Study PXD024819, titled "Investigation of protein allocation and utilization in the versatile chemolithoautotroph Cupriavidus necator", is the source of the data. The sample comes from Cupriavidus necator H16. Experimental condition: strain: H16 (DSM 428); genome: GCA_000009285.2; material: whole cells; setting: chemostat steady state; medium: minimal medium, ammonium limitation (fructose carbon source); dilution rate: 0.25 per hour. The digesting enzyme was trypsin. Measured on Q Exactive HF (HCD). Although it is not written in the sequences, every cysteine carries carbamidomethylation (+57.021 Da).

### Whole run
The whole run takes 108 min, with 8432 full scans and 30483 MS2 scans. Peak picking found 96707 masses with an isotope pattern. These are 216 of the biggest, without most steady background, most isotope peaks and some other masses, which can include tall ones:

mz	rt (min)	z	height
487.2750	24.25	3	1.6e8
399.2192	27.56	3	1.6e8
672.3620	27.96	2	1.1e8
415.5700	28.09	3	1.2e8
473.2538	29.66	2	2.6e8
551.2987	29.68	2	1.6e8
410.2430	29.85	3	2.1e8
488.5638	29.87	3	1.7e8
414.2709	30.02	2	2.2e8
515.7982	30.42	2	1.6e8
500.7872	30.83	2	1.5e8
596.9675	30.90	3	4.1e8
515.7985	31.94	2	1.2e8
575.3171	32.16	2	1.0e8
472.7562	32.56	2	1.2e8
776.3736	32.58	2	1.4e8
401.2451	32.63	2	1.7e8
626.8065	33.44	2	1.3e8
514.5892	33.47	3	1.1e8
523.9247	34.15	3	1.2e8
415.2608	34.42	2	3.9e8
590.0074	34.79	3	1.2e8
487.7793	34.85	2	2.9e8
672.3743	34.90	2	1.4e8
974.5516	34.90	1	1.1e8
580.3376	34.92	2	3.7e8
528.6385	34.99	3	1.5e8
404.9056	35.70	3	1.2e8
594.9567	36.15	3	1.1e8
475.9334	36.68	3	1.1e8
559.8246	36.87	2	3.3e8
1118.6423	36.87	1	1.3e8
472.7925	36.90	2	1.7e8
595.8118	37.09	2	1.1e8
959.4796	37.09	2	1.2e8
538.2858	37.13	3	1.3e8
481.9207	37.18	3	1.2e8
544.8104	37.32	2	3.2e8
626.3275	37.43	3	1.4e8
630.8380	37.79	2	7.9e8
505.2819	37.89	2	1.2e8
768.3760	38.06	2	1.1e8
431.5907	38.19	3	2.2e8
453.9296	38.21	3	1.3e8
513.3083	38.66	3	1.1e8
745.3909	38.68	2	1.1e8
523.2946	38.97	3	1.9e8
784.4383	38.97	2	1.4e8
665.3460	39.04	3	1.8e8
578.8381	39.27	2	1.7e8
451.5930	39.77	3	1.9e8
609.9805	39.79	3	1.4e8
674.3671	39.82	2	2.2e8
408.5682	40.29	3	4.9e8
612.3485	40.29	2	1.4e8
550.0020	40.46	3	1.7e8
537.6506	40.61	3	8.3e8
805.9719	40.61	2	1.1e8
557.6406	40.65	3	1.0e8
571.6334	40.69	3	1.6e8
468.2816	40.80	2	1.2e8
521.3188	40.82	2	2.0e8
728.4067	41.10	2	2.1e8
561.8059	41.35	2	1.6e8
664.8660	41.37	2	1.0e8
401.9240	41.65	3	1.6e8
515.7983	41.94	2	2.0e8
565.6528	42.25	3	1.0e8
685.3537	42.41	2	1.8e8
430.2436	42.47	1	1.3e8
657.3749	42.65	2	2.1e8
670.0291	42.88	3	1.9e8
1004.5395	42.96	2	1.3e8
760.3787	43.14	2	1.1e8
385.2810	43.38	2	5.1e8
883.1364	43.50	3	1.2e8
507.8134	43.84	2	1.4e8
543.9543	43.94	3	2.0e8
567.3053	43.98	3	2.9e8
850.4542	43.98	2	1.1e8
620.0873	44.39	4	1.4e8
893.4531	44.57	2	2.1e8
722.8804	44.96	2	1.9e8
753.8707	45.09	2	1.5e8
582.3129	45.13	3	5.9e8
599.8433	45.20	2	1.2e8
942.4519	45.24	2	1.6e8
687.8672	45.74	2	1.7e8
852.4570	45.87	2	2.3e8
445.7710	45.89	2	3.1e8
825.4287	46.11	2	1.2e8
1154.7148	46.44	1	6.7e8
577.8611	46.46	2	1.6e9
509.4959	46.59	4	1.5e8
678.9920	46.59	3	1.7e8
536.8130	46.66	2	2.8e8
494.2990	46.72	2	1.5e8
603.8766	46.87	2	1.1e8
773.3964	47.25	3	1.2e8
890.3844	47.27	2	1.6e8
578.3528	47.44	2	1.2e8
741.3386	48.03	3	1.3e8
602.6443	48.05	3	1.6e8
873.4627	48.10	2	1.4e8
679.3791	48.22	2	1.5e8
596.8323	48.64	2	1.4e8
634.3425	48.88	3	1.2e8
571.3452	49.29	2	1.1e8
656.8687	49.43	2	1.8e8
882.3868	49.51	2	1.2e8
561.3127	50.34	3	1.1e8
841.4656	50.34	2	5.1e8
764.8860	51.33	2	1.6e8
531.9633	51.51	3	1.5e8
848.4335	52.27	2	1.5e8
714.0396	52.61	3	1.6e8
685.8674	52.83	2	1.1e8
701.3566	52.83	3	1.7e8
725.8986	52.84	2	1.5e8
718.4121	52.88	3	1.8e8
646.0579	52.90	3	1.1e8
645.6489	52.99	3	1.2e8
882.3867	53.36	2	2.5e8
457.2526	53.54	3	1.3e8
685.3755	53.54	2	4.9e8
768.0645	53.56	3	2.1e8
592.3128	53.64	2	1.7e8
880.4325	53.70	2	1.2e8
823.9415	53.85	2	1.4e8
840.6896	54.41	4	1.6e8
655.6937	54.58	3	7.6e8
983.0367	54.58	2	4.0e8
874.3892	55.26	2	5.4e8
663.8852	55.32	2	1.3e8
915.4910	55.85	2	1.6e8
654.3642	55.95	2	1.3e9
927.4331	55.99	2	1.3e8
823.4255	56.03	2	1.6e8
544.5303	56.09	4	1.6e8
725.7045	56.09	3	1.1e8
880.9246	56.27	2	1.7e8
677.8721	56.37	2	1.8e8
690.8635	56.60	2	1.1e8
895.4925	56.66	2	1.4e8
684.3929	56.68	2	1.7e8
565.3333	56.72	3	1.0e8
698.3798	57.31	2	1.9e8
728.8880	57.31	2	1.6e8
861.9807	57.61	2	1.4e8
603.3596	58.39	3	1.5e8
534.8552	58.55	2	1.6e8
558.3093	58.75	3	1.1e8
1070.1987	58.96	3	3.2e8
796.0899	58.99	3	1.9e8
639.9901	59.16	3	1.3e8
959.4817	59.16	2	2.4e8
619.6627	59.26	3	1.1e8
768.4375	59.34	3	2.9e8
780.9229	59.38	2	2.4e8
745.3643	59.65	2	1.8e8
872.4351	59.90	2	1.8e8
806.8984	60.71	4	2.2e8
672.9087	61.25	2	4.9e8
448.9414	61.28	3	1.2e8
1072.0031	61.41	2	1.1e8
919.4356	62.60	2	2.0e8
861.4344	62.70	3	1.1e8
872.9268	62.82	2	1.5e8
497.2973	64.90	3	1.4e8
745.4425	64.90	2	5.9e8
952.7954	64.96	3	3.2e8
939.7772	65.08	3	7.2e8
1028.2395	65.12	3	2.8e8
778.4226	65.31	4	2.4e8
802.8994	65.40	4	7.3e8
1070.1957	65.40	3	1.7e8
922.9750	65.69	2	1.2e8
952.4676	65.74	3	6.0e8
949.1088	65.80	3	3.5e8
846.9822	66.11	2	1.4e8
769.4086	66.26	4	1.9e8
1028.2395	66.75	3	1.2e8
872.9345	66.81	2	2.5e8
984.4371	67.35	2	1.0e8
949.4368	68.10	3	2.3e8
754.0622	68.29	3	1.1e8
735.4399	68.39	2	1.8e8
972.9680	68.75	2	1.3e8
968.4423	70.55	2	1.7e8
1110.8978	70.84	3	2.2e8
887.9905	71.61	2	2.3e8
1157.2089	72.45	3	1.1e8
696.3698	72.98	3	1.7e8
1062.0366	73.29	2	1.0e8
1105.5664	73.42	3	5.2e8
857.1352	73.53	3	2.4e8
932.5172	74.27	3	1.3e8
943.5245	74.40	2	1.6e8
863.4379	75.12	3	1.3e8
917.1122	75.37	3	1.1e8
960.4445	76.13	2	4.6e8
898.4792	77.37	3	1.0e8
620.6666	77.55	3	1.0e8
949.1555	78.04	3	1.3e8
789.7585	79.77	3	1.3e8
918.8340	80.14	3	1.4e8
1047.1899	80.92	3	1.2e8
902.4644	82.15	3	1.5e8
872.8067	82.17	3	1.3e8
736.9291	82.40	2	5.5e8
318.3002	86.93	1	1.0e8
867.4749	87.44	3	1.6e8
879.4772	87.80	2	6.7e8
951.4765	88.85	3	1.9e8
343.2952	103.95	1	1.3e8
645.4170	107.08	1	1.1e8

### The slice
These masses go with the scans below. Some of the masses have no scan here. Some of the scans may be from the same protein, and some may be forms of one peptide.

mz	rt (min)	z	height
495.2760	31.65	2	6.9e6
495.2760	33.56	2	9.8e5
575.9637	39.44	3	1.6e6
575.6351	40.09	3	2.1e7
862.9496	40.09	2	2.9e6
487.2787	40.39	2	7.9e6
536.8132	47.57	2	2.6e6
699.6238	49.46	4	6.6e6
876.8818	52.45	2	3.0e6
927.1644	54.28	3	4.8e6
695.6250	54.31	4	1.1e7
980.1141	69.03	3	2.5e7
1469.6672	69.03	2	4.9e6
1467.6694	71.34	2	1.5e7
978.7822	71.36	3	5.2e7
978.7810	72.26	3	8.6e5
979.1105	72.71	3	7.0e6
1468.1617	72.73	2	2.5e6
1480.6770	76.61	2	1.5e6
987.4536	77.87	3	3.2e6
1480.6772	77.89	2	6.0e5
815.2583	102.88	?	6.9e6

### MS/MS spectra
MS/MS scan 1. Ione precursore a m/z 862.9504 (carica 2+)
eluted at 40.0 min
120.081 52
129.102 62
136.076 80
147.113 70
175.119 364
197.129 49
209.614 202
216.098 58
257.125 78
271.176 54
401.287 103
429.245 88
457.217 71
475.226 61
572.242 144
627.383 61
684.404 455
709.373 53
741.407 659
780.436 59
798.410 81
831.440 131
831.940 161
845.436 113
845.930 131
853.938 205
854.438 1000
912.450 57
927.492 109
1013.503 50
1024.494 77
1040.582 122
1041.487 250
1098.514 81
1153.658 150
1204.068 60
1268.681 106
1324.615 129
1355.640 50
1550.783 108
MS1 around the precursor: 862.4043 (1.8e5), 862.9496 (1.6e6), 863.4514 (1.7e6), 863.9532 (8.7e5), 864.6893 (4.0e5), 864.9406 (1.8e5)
Suggested sequence: NEGRDILNEGPEILR [0.99]
Peak identities: 175.119 y1; 401.287 y3; 627.383 y5; 684.404 y6; 927.492 y8; 1040.582 y9; 1153.658 y10; 1268.681 y11; 741.407 y13^2+; 457.217 b4; 572.242 b5; 798.410 b7; 912.450 b8; 1041.487 b9; 1098.514 b10; 1324.615 b12; 1550.783 b14; 271.176 y2-17; 216.098 a2; 1013.503 a9; 853.938 precursor-18^2+; 854.438 precursor-17^2+

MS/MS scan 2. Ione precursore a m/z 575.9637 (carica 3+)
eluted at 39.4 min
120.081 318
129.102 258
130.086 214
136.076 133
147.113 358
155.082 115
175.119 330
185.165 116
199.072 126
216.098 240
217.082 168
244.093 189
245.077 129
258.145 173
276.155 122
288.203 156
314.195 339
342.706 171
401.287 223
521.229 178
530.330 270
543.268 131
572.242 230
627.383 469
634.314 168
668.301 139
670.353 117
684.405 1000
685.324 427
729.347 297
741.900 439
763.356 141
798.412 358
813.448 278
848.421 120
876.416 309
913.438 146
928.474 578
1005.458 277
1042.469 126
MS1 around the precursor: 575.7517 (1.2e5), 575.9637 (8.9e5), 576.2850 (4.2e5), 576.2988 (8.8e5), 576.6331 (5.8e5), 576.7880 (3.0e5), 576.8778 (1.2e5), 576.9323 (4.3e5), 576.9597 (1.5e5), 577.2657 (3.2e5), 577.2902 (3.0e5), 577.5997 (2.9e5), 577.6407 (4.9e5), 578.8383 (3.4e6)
Against scan 1, the neutral mass is about 0.98 Da heavier. The peaks in common include scan 1's b5, b7, y1, y3, y5 and y6. Shifted by that mass, divided by the ion's charge: that scan's b8 to 913.438, y8 to 928.474, y13^2+ to 741.900.
Suggested sequence: NEGRDILN[Deamidated]EGPEILR [0.99]
Peak identities: 175.119 y1; 288.203 y2; 401.287 y3; 530.330 y4; 627.383 y5; 314.195 y5^2+; 684.405 y6; 342.706 y6^2+; 813.448 y7; 928.474 y8; 741.900 y13^2+; 244.093 b2; 572.242 b5; 685.324 b6; 798.412 b7; 913.438 b8; 668.301 b6-17; 216.098 a2; 155.082 int. GP; 217.082 int. N[Deamidated]E-28; 245.077 int. N[Deamidated]E

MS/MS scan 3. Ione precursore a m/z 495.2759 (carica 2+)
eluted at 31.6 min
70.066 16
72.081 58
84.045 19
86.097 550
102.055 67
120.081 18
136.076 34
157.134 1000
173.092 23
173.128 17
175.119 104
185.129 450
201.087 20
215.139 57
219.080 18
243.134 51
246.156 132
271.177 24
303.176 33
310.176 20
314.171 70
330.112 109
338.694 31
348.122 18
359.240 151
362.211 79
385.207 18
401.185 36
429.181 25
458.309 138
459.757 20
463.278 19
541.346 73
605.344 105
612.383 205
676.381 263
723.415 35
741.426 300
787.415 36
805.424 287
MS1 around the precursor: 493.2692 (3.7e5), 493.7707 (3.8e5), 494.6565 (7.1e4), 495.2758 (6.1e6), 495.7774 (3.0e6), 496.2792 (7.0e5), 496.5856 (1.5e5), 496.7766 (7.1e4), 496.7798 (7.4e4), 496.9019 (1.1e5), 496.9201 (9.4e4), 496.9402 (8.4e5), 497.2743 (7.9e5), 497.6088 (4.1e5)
Suggested sequence: ALEAM[Oxidation]VLAR [0.99]
Peak identities: 175.119 y1; 246.156 y2; 359.240 y3; 458.309 y4; 605.344 y5; 303.176 y5^2+; 676.381 y6; 338.694 y6^2+; 805.424 y7; 459.757 y8^2+; 185.129 b2; 314.171 b3; 385.207 b4; 541.346 y5-64; 271.177 y5-64^2+; 612.383 y6-64; 741.426 y7-64; 787.415 y7-18; 157.134 a2; 463.278 precursor-64^2+; 173.092 int. EA-28; 201.087 int. EA; 215.139 int. LE-28; 219.080 int. AM[Oxidation]; 243.134 int. LE; 330.112 int. EAM[Oxidation]-18; 348.122 int. EAM[Oxidation]; 72.081 V immonium; 84.045 E-18 immonium; 86.097 L/I immonium; 102.055 E immonium

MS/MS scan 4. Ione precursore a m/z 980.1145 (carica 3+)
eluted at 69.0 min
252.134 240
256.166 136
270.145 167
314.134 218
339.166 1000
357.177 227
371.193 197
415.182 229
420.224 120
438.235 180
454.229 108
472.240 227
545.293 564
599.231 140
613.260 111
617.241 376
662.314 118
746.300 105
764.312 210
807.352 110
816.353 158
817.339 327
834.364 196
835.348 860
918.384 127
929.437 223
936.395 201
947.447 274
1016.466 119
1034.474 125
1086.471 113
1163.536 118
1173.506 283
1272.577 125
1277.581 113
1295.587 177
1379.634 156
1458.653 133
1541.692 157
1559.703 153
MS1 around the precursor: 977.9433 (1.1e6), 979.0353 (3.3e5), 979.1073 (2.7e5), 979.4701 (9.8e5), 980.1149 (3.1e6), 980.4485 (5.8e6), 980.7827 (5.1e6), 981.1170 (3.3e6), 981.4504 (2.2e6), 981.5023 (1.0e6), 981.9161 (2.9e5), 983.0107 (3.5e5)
Suggested sequence: AALDTW[Trp->Kynurenin]GDISFNYTPTDTSDFAPTASVA [0.40]
Peak identities: 545.293 y6; 1379.634 y14; 256.166 b3; 371.193 b4; 472.240 b5; 662.314 b6; 834.364 b8; 947.447 b9; 1034.474 b10; 1295.587 b12; 1458.653 b13; 1559.703 b14; 454.229 b5-18; 816.353 b8-18; 929.437 b9-18; 1016.466 b10-18; 1163.536 b11-18; 1277.581 b12-18; 1541.692 b14-18; 252.134 int. APT-18; 270.145 int. APT; 314.134 int. PTD; 357.177 int. PTAS; 415.182 int. TPTD; 617.241 int. PTDTSD

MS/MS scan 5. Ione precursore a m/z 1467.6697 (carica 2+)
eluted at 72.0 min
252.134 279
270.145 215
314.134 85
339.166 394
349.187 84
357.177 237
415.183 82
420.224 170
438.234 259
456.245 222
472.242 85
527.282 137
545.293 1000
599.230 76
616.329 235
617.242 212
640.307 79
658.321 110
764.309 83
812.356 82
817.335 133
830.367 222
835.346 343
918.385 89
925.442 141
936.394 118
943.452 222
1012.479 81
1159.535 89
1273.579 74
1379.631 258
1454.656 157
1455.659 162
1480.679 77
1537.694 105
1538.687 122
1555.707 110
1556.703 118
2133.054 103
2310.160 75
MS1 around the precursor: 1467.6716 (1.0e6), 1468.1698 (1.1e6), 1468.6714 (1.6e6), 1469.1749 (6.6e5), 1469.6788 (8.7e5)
Suggested sequence: AALDTWGDISFNYTPTDTSDFAPTASVA [0.90]
Peak identities: 545.293 y6; 616.329 y7; 1379.631 y14; 1480.679 y15; 472.242 b5; 658.321 b6; 830.367 b8; 943.452 b9; 1454.656 b13; 1555.707 b14; 527.282 y6-18; 640.307 b6-18; 812.356 b8-18; 925.442 b9-18; 1012.479 b10-18; 1159.535 b11-18; 1273.579 b12-18; 1537.694 b14-18; 1538.687 b14-17; 252.134 int. APT-18; 270.145 int. APT; 314.134 int. PTD; 357.177 int. PTAS; 415.183 int. TPTD; 456.245 int. PTASV; 617.242 int. PTDTSD; 1455.659 b13 iso1; 1556.703 b14 iso1

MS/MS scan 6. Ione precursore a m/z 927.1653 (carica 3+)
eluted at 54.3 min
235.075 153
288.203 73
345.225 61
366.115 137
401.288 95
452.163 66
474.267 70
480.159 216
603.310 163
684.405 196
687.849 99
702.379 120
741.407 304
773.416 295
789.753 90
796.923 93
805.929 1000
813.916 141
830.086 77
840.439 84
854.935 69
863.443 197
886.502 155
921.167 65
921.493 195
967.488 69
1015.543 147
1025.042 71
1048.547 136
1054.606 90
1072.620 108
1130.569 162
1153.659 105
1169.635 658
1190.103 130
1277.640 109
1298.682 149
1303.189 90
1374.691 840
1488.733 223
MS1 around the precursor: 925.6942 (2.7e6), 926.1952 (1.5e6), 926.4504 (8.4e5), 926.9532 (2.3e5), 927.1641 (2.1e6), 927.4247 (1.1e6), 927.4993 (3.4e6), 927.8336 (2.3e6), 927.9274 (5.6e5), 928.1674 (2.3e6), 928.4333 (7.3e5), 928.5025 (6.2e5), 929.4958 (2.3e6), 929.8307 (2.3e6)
Relative to scan 2, the neutral mass is about 1053.60 Da heavier. Recurring here: that scan's y2, y3 and y6.
Suggested sequence: VALEAMVLARN[Deamidated]EGRDILNEGPEILR [0.90]
Peak identities: 288.203 y2; 401.288 y3; 684.405 y6; 1153.659 y10; 741.407 y13^2+; 805.929 y14^2+; 863.443 y15^2+; 1054.606 b10; 1169.635 b11; 1298.682 b12; 813.916 b15^2+; 1048.547 b19^2+; 1190.103 b22^2+; 1303.189 b24^2+; 796.923 y14-18^2+; 854.935 y15-17^2+; 1025.042 y18-17^2+; 921.167 precursor-18^3+; 921.493 precursor-17^3+

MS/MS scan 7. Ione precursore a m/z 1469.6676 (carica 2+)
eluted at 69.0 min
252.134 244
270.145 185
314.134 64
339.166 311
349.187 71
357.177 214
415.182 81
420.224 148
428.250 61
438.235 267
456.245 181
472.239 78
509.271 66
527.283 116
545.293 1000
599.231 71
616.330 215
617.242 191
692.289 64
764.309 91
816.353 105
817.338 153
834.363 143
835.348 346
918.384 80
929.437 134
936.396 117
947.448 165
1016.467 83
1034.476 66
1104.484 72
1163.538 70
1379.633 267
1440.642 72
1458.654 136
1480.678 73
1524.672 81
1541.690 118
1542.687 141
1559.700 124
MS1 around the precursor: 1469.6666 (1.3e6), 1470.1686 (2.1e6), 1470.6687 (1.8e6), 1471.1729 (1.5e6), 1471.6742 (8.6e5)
Suggested sequence: AALDTW[Trp->Kynurenin]GDISFNYTPTDTSDFAPTASVA [0.35]
Peak identities: 545.293 y6; 616.330 y7; 1379.633 y14; 1480.678 y15; 472.239 b5; 834.363 b8; 947.448 b9; 1034.476 b10; 1458.654 b13; 1559.700 b14; 527.283 y6-18; 816.353 b8-18; 929.437 b9-18; 1016.467 b10-18; 1163.538 b11-18; 1440.642 b13-18; 1541.690 b14-18; 1542.687 b14-17; 252.134 int. APT-18; 270.145 int. APT; 314.134 int. PTD; 357.177 int. PTAS; 415.182 int. TPTD; 456.245 int. PTASV; 617.242 int. PTDTSD

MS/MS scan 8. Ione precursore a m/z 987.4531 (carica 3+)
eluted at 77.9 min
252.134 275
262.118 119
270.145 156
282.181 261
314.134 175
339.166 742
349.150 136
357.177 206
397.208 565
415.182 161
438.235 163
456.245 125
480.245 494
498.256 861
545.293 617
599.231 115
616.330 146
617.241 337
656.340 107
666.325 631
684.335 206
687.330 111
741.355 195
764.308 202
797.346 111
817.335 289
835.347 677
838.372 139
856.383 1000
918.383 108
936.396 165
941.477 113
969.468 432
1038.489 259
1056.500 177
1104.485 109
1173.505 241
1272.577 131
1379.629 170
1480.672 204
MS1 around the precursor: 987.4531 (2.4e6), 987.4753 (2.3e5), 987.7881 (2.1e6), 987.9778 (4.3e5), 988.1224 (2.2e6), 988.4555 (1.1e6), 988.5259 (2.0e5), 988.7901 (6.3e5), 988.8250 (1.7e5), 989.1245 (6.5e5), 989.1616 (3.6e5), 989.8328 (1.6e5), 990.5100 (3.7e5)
Suggested sequence: [Delta:H(2)C(2)]-AALDTWGDISFNYTPTDTSDFAPTASVA [0.40]
Peak identities: 545.293 y6; 616.330 y7; 1379.629 y14; 282.181 b3; 397.208 b4; 498.256 b5; 684.335 b6; 741.355 b7; 856.383 b8; 969.468 b9; 1056.500 b10; 1480.672 b13; 480.245 b5-18; 666.325 b6-18; 838.372 b8-18; 1038.489 b10-18; 656.340 a6; 941.477 a9; 252.134 int. APT-18; 262.118 int. FN; 270.145 int. APT; 314.134 int. PTD; 349.150 int. SFN; 357.177 int. PTAS; 415.182 int. TPTD; 456.245 int. PTASV; 617.241 int. PTDTSD

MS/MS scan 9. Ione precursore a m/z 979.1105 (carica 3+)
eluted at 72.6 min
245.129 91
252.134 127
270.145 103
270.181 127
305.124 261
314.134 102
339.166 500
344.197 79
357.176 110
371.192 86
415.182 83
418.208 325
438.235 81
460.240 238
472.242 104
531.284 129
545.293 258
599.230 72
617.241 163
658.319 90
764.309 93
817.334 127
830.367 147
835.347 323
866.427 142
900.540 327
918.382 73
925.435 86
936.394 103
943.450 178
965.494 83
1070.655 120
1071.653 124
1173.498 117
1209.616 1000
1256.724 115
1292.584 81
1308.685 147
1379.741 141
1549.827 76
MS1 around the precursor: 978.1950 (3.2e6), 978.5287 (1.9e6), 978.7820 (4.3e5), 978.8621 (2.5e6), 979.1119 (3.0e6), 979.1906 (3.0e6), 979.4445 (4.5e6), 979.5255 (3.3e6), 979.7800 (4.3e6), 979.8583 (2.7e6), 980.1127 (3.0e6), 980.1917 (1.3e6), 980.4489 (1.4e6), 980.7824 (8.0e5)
Compared with scan 5, the neutral mass is about 0.98 Da heavier. Shared peaks include scan 5's b5, b6, b8, b9 and y6.
Suggested sequence: AALDTWGDISFN[Deamidated]YTPTDTSDFAPTASVA [0.85]
Peak identities: 545.293 y6; 371.192 b4; 472.242 b5; 658.319 b6; 830.367 b8; 943.450 b9; 1292.584 b12; 925.435 b9-18

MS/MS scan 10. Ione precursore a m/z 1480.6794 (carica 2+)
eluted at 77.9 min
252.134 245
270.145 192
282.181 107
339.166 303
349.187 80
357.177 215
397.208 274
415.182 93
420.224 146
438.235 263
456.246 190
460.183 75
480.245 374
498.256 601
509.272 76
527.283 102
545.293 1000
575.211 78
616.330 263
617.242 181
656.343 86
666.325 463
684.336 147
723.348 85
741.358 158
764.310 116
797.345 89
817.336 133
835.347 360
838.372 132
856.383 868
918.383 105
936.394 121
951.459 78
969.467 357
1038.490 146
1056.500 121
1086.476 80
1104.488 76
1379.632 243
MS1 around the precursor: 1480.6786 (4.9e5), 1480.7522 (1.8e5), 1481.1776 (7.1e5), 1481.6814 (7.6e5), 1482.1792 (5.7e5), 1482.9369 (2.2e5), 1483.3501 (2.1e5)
Suggested sequence: [Delta:H(2)C(2)]-AALDTWGDISFNYTPTDTSDFAPTASVA [0.40]
Peak identities: 545.293 y6; 616.330 y7; 1379.632 y14; 282.181 b3; 397.208 b4; 498.256 b5; 684.336 b6; 741.358 b7; 856.383 b8; 969.467 b9; 1056.500 b10; 527.283 y6-18; 480.245 b5-18; 666.325 b6-18; 723.348 b7-18; 838.372 b8-18; 951.459 b9-18; 1038.490 b10-18; 656.343 a6; 252.134 int. APT-18; 270.145 int. APT; 357.177 int. PTAS; 415.182 int. TPTD; 456.246 int. PTASV; 460.183 int. DTWG; 617.242 int. PTDTSD

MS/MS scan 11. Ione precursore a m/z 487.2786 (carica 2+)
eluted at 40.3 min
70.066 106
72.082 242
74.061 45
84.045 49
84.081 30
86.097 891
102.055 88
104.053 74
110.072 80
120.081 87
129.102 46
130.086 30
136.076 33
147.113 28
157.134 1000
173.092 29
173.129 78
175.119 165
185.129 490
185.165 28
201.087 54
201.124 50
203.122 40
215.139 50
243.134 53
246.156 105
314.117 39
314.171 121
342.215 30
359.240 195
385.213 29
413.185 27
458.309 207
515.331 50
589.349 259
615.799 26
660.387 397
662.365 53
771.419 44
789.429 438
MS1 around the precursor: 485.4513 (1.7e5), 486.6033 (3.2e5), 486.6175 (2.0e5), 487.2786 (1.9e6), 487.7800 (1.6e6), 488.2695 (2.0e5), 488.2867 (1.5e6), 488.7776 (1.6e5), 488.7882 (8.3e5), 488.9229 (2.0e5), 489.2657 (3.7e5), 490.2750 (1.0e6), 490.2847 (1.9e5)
Relative to scan 3, this peptide measures about 15.99 Da lighter. Recurring here: scan 3's b2, b3, y1, y2, y3 and y4. Moved by the same mass: that scan's y5 to 589.349, y6 to 660.387, y7 to 789.429.
Suggested sequence: ALEAMVLAR [0.99]
Peak identities: 175.119 y1; 246.156 y2; 359.240 y3; 458.309 y4; 589.349 y5; 660.387 y6; 789.429 y7; 185.129 b2; 314.171 b3; 342.215 y3-17; 771.419 y7-18; 157.134 a2; 173.092 int. EA-28; 201.087 int. EA; 215.139 int. LE-28; 243.134 int. LE; 72.082 V immonium; 84.045 E-18 immonium; 86.097 L/I immonium; 102.055 E immonium; 104.053 M immonium

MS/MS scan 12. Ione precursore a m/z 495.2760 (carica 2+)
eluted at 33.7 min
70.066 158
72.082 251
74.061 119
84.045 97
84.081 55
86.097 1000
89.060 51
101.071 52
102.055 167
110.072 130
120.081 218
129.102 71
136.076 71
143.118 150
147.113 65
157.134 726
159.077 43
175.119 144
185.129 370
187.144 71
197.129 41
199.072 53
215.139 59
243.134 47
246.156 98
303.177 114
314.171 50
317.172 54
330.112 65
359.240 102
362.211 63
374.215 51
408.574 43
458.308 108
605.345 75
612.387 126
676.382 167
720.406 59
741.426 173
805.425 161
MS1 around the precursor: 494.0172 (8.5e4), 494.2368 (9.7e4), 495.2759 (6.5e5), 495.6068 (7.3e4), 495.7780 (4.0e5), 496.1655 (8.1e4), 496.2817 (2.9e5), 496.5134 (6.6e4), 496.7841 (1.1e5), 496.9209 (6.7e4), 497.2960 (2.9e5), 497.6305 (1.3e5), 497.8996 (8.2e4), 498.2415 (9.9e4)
The same precursor as scan 3, but 2 min later. Shared peaks include scan 3's y1, y2, y3, y4, y5, y5^2+, y6 and y7.
Suggested sequence: ALEAM[Oxidation]VLAR [0.99]
Peak identities: 175.119 y1; 246.156 y2; 359.240 y3; 458.308 y4; 605.345 y5; 303.177 y5^2+; 676.382 y6; 805.425 y7; 185.129 b2; 314.171 b3; 612.387 y6-64; 741.426 y7-64; 157.134 a2; 215.139 int. LE-28; 243.134 int. LE; 72.082 V immonium; 84.045 E-18 immonium; 86.097 L/I immonium; 102.055 E immonium

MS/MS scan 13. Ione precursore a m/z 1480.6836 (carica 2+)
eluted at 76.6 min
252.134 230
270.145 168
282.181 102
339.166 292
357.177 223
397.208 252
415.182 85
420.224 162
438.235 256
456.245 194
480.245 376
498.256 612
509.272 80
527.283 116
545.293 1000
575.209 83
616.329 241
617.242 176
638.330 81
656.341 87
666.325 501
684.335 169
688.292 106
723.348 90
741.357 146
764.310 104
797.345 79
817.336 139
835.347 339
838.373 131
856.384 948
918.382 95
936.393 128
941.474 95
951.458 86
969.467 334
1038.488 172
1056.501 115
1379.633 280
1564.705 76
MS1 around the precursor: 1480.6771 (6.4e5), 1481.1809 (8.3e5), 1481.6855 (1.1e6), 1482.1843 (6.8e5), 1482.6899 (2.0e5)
Suggested sequence: [Delta:H(2)C(2)]-AALDTWGDISFNYTPTDTSDFAPTASVA [0.40]
Peak identities: 545.293 y6; 616.329 y7; 1379.633 y14; 282.181 b3; 397.208 b4; 498.256 b5; 684.335 b6; 741.357 b7; 856.384 b8; 969.467 b9; 1056.501 b10; 527.283 y6-18; 480.245 b5-18; 666.325 b6-18; 723.348 b7-18; 838.373 b8-18; 951.458 b9-18; 1038.488 b10-18; 1564.705 b14-17; 656.341 a6; 941.474 a9; 252.134 int. APT-18; 270.145 int. APT; 357.177 int. PTAS; 415.182 int. TPTD; 456.245 int. PTASV; 617.242 int. PTDTSD

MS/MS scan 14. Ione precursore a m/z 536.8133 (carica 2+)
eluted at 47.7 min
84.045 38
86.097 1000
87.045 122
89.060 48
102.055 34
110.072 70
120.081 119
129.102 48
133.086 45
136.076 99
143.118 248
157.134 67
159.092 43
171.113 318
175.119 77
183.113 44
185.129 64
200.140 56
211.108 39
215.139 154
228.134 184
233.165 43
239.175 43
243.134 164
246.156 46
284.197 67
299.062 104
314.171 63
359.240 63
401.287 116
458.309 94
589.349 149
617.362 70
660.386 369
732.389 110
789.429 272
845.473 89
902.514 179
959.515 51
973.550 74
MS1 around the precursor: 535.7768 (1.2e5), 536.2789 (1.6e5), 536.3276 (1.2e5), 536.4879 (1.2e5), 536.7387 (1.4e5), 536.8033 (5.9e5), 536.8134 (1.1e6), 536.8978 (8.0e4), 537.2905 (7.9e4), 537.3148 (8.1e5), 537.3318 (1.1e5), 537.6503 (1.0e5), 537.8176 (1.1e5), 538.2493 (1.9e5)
Against scan 11, the neutral mass is about 99.07 Da heavier. The peaks in common include that scan's y1, y2, y3, y4, y5, y6 and y7. Moved by the same mass: scan 11's b2 to 284.197 (b3 here).
Suggested sequence: VALEAMVLAR [0.99]
Peak identities: 175.119 y1; 246.156 y2; 359.240 y3; 458.309 y4; 589.349 y5; 660.386 y6; 789.429 y7; 902.514 y8; 973.550 y9; 171.113 b2; 284.197 b3; 143.118 a2; 157.134 int. AL-28; 185.129 int. AL; 215.139 int. LE-28; 243.134 int. LE; 314.171 int. ALE; 84.045 E-18 immonium; 86.097 L/I immonium; 102.055 E immonium

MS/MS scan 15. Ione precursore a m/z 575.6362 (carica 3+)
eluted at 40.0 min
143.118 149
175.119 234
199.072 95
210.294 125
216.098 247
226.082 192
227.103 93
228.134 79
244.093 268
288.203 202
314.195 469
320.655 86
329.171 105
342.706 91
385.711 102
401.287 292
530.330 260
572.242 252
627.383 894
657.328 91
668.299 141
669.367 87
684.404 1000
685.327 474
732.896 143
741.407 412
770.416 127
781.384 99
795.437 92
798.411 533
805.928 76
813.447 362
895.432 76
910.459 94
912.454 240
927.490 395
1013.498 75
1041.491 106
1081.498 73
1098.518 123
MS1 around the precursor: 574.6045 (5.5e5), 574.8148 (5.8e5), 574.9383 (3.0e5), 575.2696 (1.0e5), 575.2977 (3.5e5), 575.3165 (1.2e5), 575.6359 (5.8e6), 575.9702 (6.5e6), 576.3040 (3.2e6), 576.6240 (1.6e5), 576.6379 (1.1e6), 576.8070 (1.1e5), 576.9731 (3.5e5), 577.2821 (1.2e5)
Same neutral mass as scan 1, at another charge and at about the same time. The peaks in common include that scan's b9, b10, y1, y3, y5, y6, y8 and y13^2+.
Suggested sequence: NEGRDILNEGPEILR [0.99]
Peak identities: 175.119 y1; 288.203 y2; 401.287 y3; 530.330 y4; 627.383 y5; 314.195 y5^2+; 684.404 y6; 342.706 y6^2+; 813.447 y7; 927.490 y8; 741.407 y13^2+; 805.928 y14^2+; 244.093 b2; 572.242 b5; 685.327 b6; 798.411 b7; 912.454 b8; 1041.491 b9; 1098.518 b10; 795.437 y7-18; 910.459 y8-17; 732.896 y13-17^2+; 226.082 b2-18; 668.299 b6-17; 781.384 b7-17; 895.432 b8-17; 1081.498 b10-17; 216.098 a2; 657.328 a6; 770.416 a7; 1013.498 a9; 227.103 int. PE; 228.134 int. LN

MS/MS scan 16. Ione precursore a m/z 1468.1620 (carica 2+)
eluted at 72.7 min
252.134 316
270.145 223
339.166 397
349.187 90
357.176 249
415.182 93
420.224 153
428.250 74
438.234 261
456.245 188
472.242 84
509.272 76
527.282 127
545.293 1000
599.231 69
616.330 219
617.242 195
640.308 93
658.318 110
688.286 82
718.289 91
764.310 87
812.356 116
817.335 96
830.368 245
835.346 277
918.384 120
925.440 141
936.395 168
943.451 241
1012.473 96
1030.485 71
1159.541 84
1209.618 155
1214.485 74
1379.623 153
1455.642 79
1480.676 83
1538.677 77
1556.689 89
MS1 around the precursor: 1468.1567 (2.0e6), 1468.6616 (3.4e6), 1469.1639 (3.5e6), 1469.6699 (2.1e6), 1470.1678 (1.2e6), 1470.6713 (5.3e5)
Same neutral mass as scan 9, at another charge and at about the same time. The peaks in common include scan 9's b5, b6, b8, b9 and y6.
Suggested sequence: AALDTWGDISFN[Deamidated]YTPTDTSDFAPTASVA [0.85]
Peak identities: 545.293 y6; 616.330 y7; 1379.623 y14; 1480.676 y15; 472.242 b5; 658.318 b6; 830.368 b8; 943.451 b9; 1030.485 b10; 1455.642 b13; 1556.689 b14; 527.282 y6-18; 640.308 b6-18; 812.356 b8-18; 925.440 b9-18; 1012.473 b10-18; 1159.541 b11-18; 1538.677 b14-18; 252.134 int. APT-18; 270.145 int. APT; 357.176 int. PTAS; 415.182 int. TPTD; 456.245 int. PTASV; 617.242 int. PTDTSD

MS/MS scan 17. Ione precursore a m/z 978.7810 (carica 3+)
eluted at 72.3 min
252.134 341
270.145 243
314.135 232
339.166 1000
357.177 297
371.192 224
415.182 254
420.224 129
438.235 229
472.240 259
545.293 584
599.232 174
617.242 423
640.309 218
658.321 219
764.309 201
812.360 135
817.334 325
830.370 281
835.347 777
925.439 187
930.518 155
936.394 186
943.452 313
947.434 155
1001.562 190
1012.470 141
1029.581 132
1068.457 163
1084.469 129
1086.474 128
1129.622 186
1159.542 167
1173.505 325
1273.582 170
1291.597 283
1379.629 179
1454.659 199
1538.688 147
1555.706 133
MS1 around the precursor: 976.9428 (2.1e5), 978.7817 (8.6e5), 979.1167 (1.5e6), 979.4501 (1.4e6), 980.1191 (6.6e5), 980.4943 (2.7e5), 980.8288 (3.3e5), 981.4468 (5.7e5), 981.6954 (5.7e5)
Same neutral mass as scan 5, in a different charge state and at about the same time. Recurring here: scan 5's b5, b6, b8, b9, b13, b14, y6 and y14.
Suggested sequence: AALDTWGDISFNYTPTDTSDFAPTASVA [0.90]
Peak identities: 545.293 y6; 1379.629 y14; 371.192 b4; 472.240 b5; 658.321 b6; 830.370 b8; 943.452 b9; 1291.597 b12; 1454.659 b13; 1555.706 b14; 640.309 b6-18; 812.360 b8-18; 925.439 b9-18; 1012.470 b10-18; 1159.542 b11-18; 1273.582 b12-18; 1538.688 b14-17; 252.134 int. APT-18; 270.145 int. APT; 314.135 int. PTD; 357.177 int. PTAS; 415.182 int. TPTD; 617.242 int. PTDTSD

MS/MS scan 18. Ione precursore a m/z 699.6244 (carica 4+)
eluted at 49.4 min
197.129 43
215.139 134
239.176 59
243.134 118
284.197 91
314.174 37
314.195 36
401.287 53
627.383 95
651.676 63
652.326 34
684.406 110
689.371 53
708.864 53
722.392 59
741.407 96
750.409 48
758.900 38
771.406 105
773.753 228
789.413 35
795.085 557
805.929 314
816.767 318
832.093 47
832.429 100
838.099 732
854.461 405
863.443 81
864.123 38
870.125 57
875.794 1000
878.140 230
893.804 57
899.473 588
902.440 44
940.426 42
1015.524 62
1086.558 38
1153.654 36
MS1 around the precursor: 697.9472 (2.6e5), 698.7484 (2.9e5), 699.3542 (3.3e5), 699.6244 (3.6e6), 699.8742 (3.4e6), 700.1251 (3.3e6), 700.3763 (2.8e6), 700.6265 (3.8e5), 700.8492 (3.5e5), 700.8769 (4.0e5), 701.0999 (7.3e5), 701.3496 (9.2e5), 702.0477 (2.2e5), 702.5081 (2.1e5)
Relative to scan 6, this peptide measures about 15.99 Da heavier. Recurring here: that scan's y3, y6, y10, y13^2+, y14^2+ and y15^2+.
Suggested sequence: VALEAM[Oxidation]VLARN[Deamidated]EGRDILNEGPEILR [0.98]
Peak identities: 401.287 y3; 627.383 y5; 314.195 y5^2+; 684.406 y6; 1153.654 y10; 741.407 y13^2+; 805.929 y14^2+; 863.443 y15^2+; 651.676 y17^3+; 689.371 y18^3+; 722.392 y19^3+; 771.406 y20^3+; 795.085 y21^3+; 838.099 y22^3+; 875.794 y23^3+; 899.473 y24^3+; 284.197 b3; 215.139 int. LE-28; 243.134 int. LE; 314.174 int. ALE

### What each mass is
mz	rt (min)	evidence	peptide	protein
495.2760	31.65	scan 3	ALEAM[Oxidation]VLAR	cbbL1 (or a close relative)
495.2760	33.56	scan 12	ALEAM[Oxidation]VLAR	cbbL1 (or a close relative)
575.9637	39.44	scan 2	NEGRDILN[Deamidated]EGPEILR	cbbL1 (or a close relative)
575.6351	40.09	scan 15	NEGRDILNEGPEILR	cbbL1 (or a close relative)
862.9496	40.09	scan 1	NEGRDILNEGPEILR	cbbL1 (or a close relative)
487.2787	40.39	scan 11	ALEAMVLAR	cbbL1 (or a close relative)
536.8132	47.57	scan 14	VALEAMVLAR	cbbL1 (or a close relative)
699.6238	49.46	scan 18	VALEAM[Oxidation]VLARN[Deamidated]EGRDILNEGPEILR	cbbL1 (or a close relative)
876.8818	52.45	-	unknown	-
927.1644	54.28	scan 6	VALEAMVLARN[Deamidated]EGRDILNEGPEILR	cbbL1 (or a close relative)
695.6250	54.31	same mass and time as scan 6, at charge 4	VALEAMVLARN[Deamidated]EGRDILNEGPEILR	cbbL1 (or a close relative)
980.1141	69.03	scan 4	AALDTW[Trp->Kynurenin]GDISFNYTPTDTSDFAPTASVA (only a guess)	cbbL1 (or a close relative), if the peptide is right
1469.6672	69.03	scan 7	AALDTW[Trp->Kynurenin]GDISFNYTPTDTSDFAPTASVA (only a guess)	cbbL1 (or a close relative), if the peptide is right
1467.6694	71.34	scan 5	AALDTWGDISFNYTPTDTSDFAPTASVA	cbbL1 (or a close relative)
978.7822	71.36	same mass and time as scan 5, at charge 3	AALDTWGDISFNYTPTDTSDFAPTASVA	cbbL1 (or a close relative)
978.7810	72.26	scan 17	AALDTWGDISFNYTPTDTSDFAPTASVA	cbbL1 (or a close relative)
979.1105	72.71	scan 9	AALDTWGDISFN[Deamidated]YTPTDTSDFAPTASVA	cbbL1 (or a close relative)
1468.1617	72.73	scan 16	AALDTWGDISFN[Deamidated]YTPTDTSDFAPTASVA	cbbL1 (or a close relative)
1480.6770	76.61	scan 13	[Delta:H(2)C(2)]-AALDTWGDISFNYTPTDTSDFAPTASVA (only a guess)	cbbL1 (or a close relative), if the peptide is right
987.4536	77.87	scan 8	[Delta:H(2)C(2)]-AALDTWGDISFNYTPTDTSDFAPTASVA (only a guess)	cbbL1 (or a close relative), if the peptide is right
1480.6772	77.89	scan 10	[Delta:H(2)C(2)]-AALDTWGDISFNYTPTDTSDFAPTASVA (only a guess)	cbbL1 (or a close relative), if the peptide is right
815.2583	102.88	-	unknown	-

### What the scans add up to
- Scans 1, 2, 3, 5, 6, 9, 11, 12, 14, 15, 16, 17 and 18: 5 peptides of Ribulose bisphosphate carboxylase large chain, chromosomal (cbbL1, Q0K1E0). These scans cover residues 424-448 and 459-486 of its 486 residues. Each could also come from a close relative. Scans 4, 7, 8, 10 and 13 may belong here too.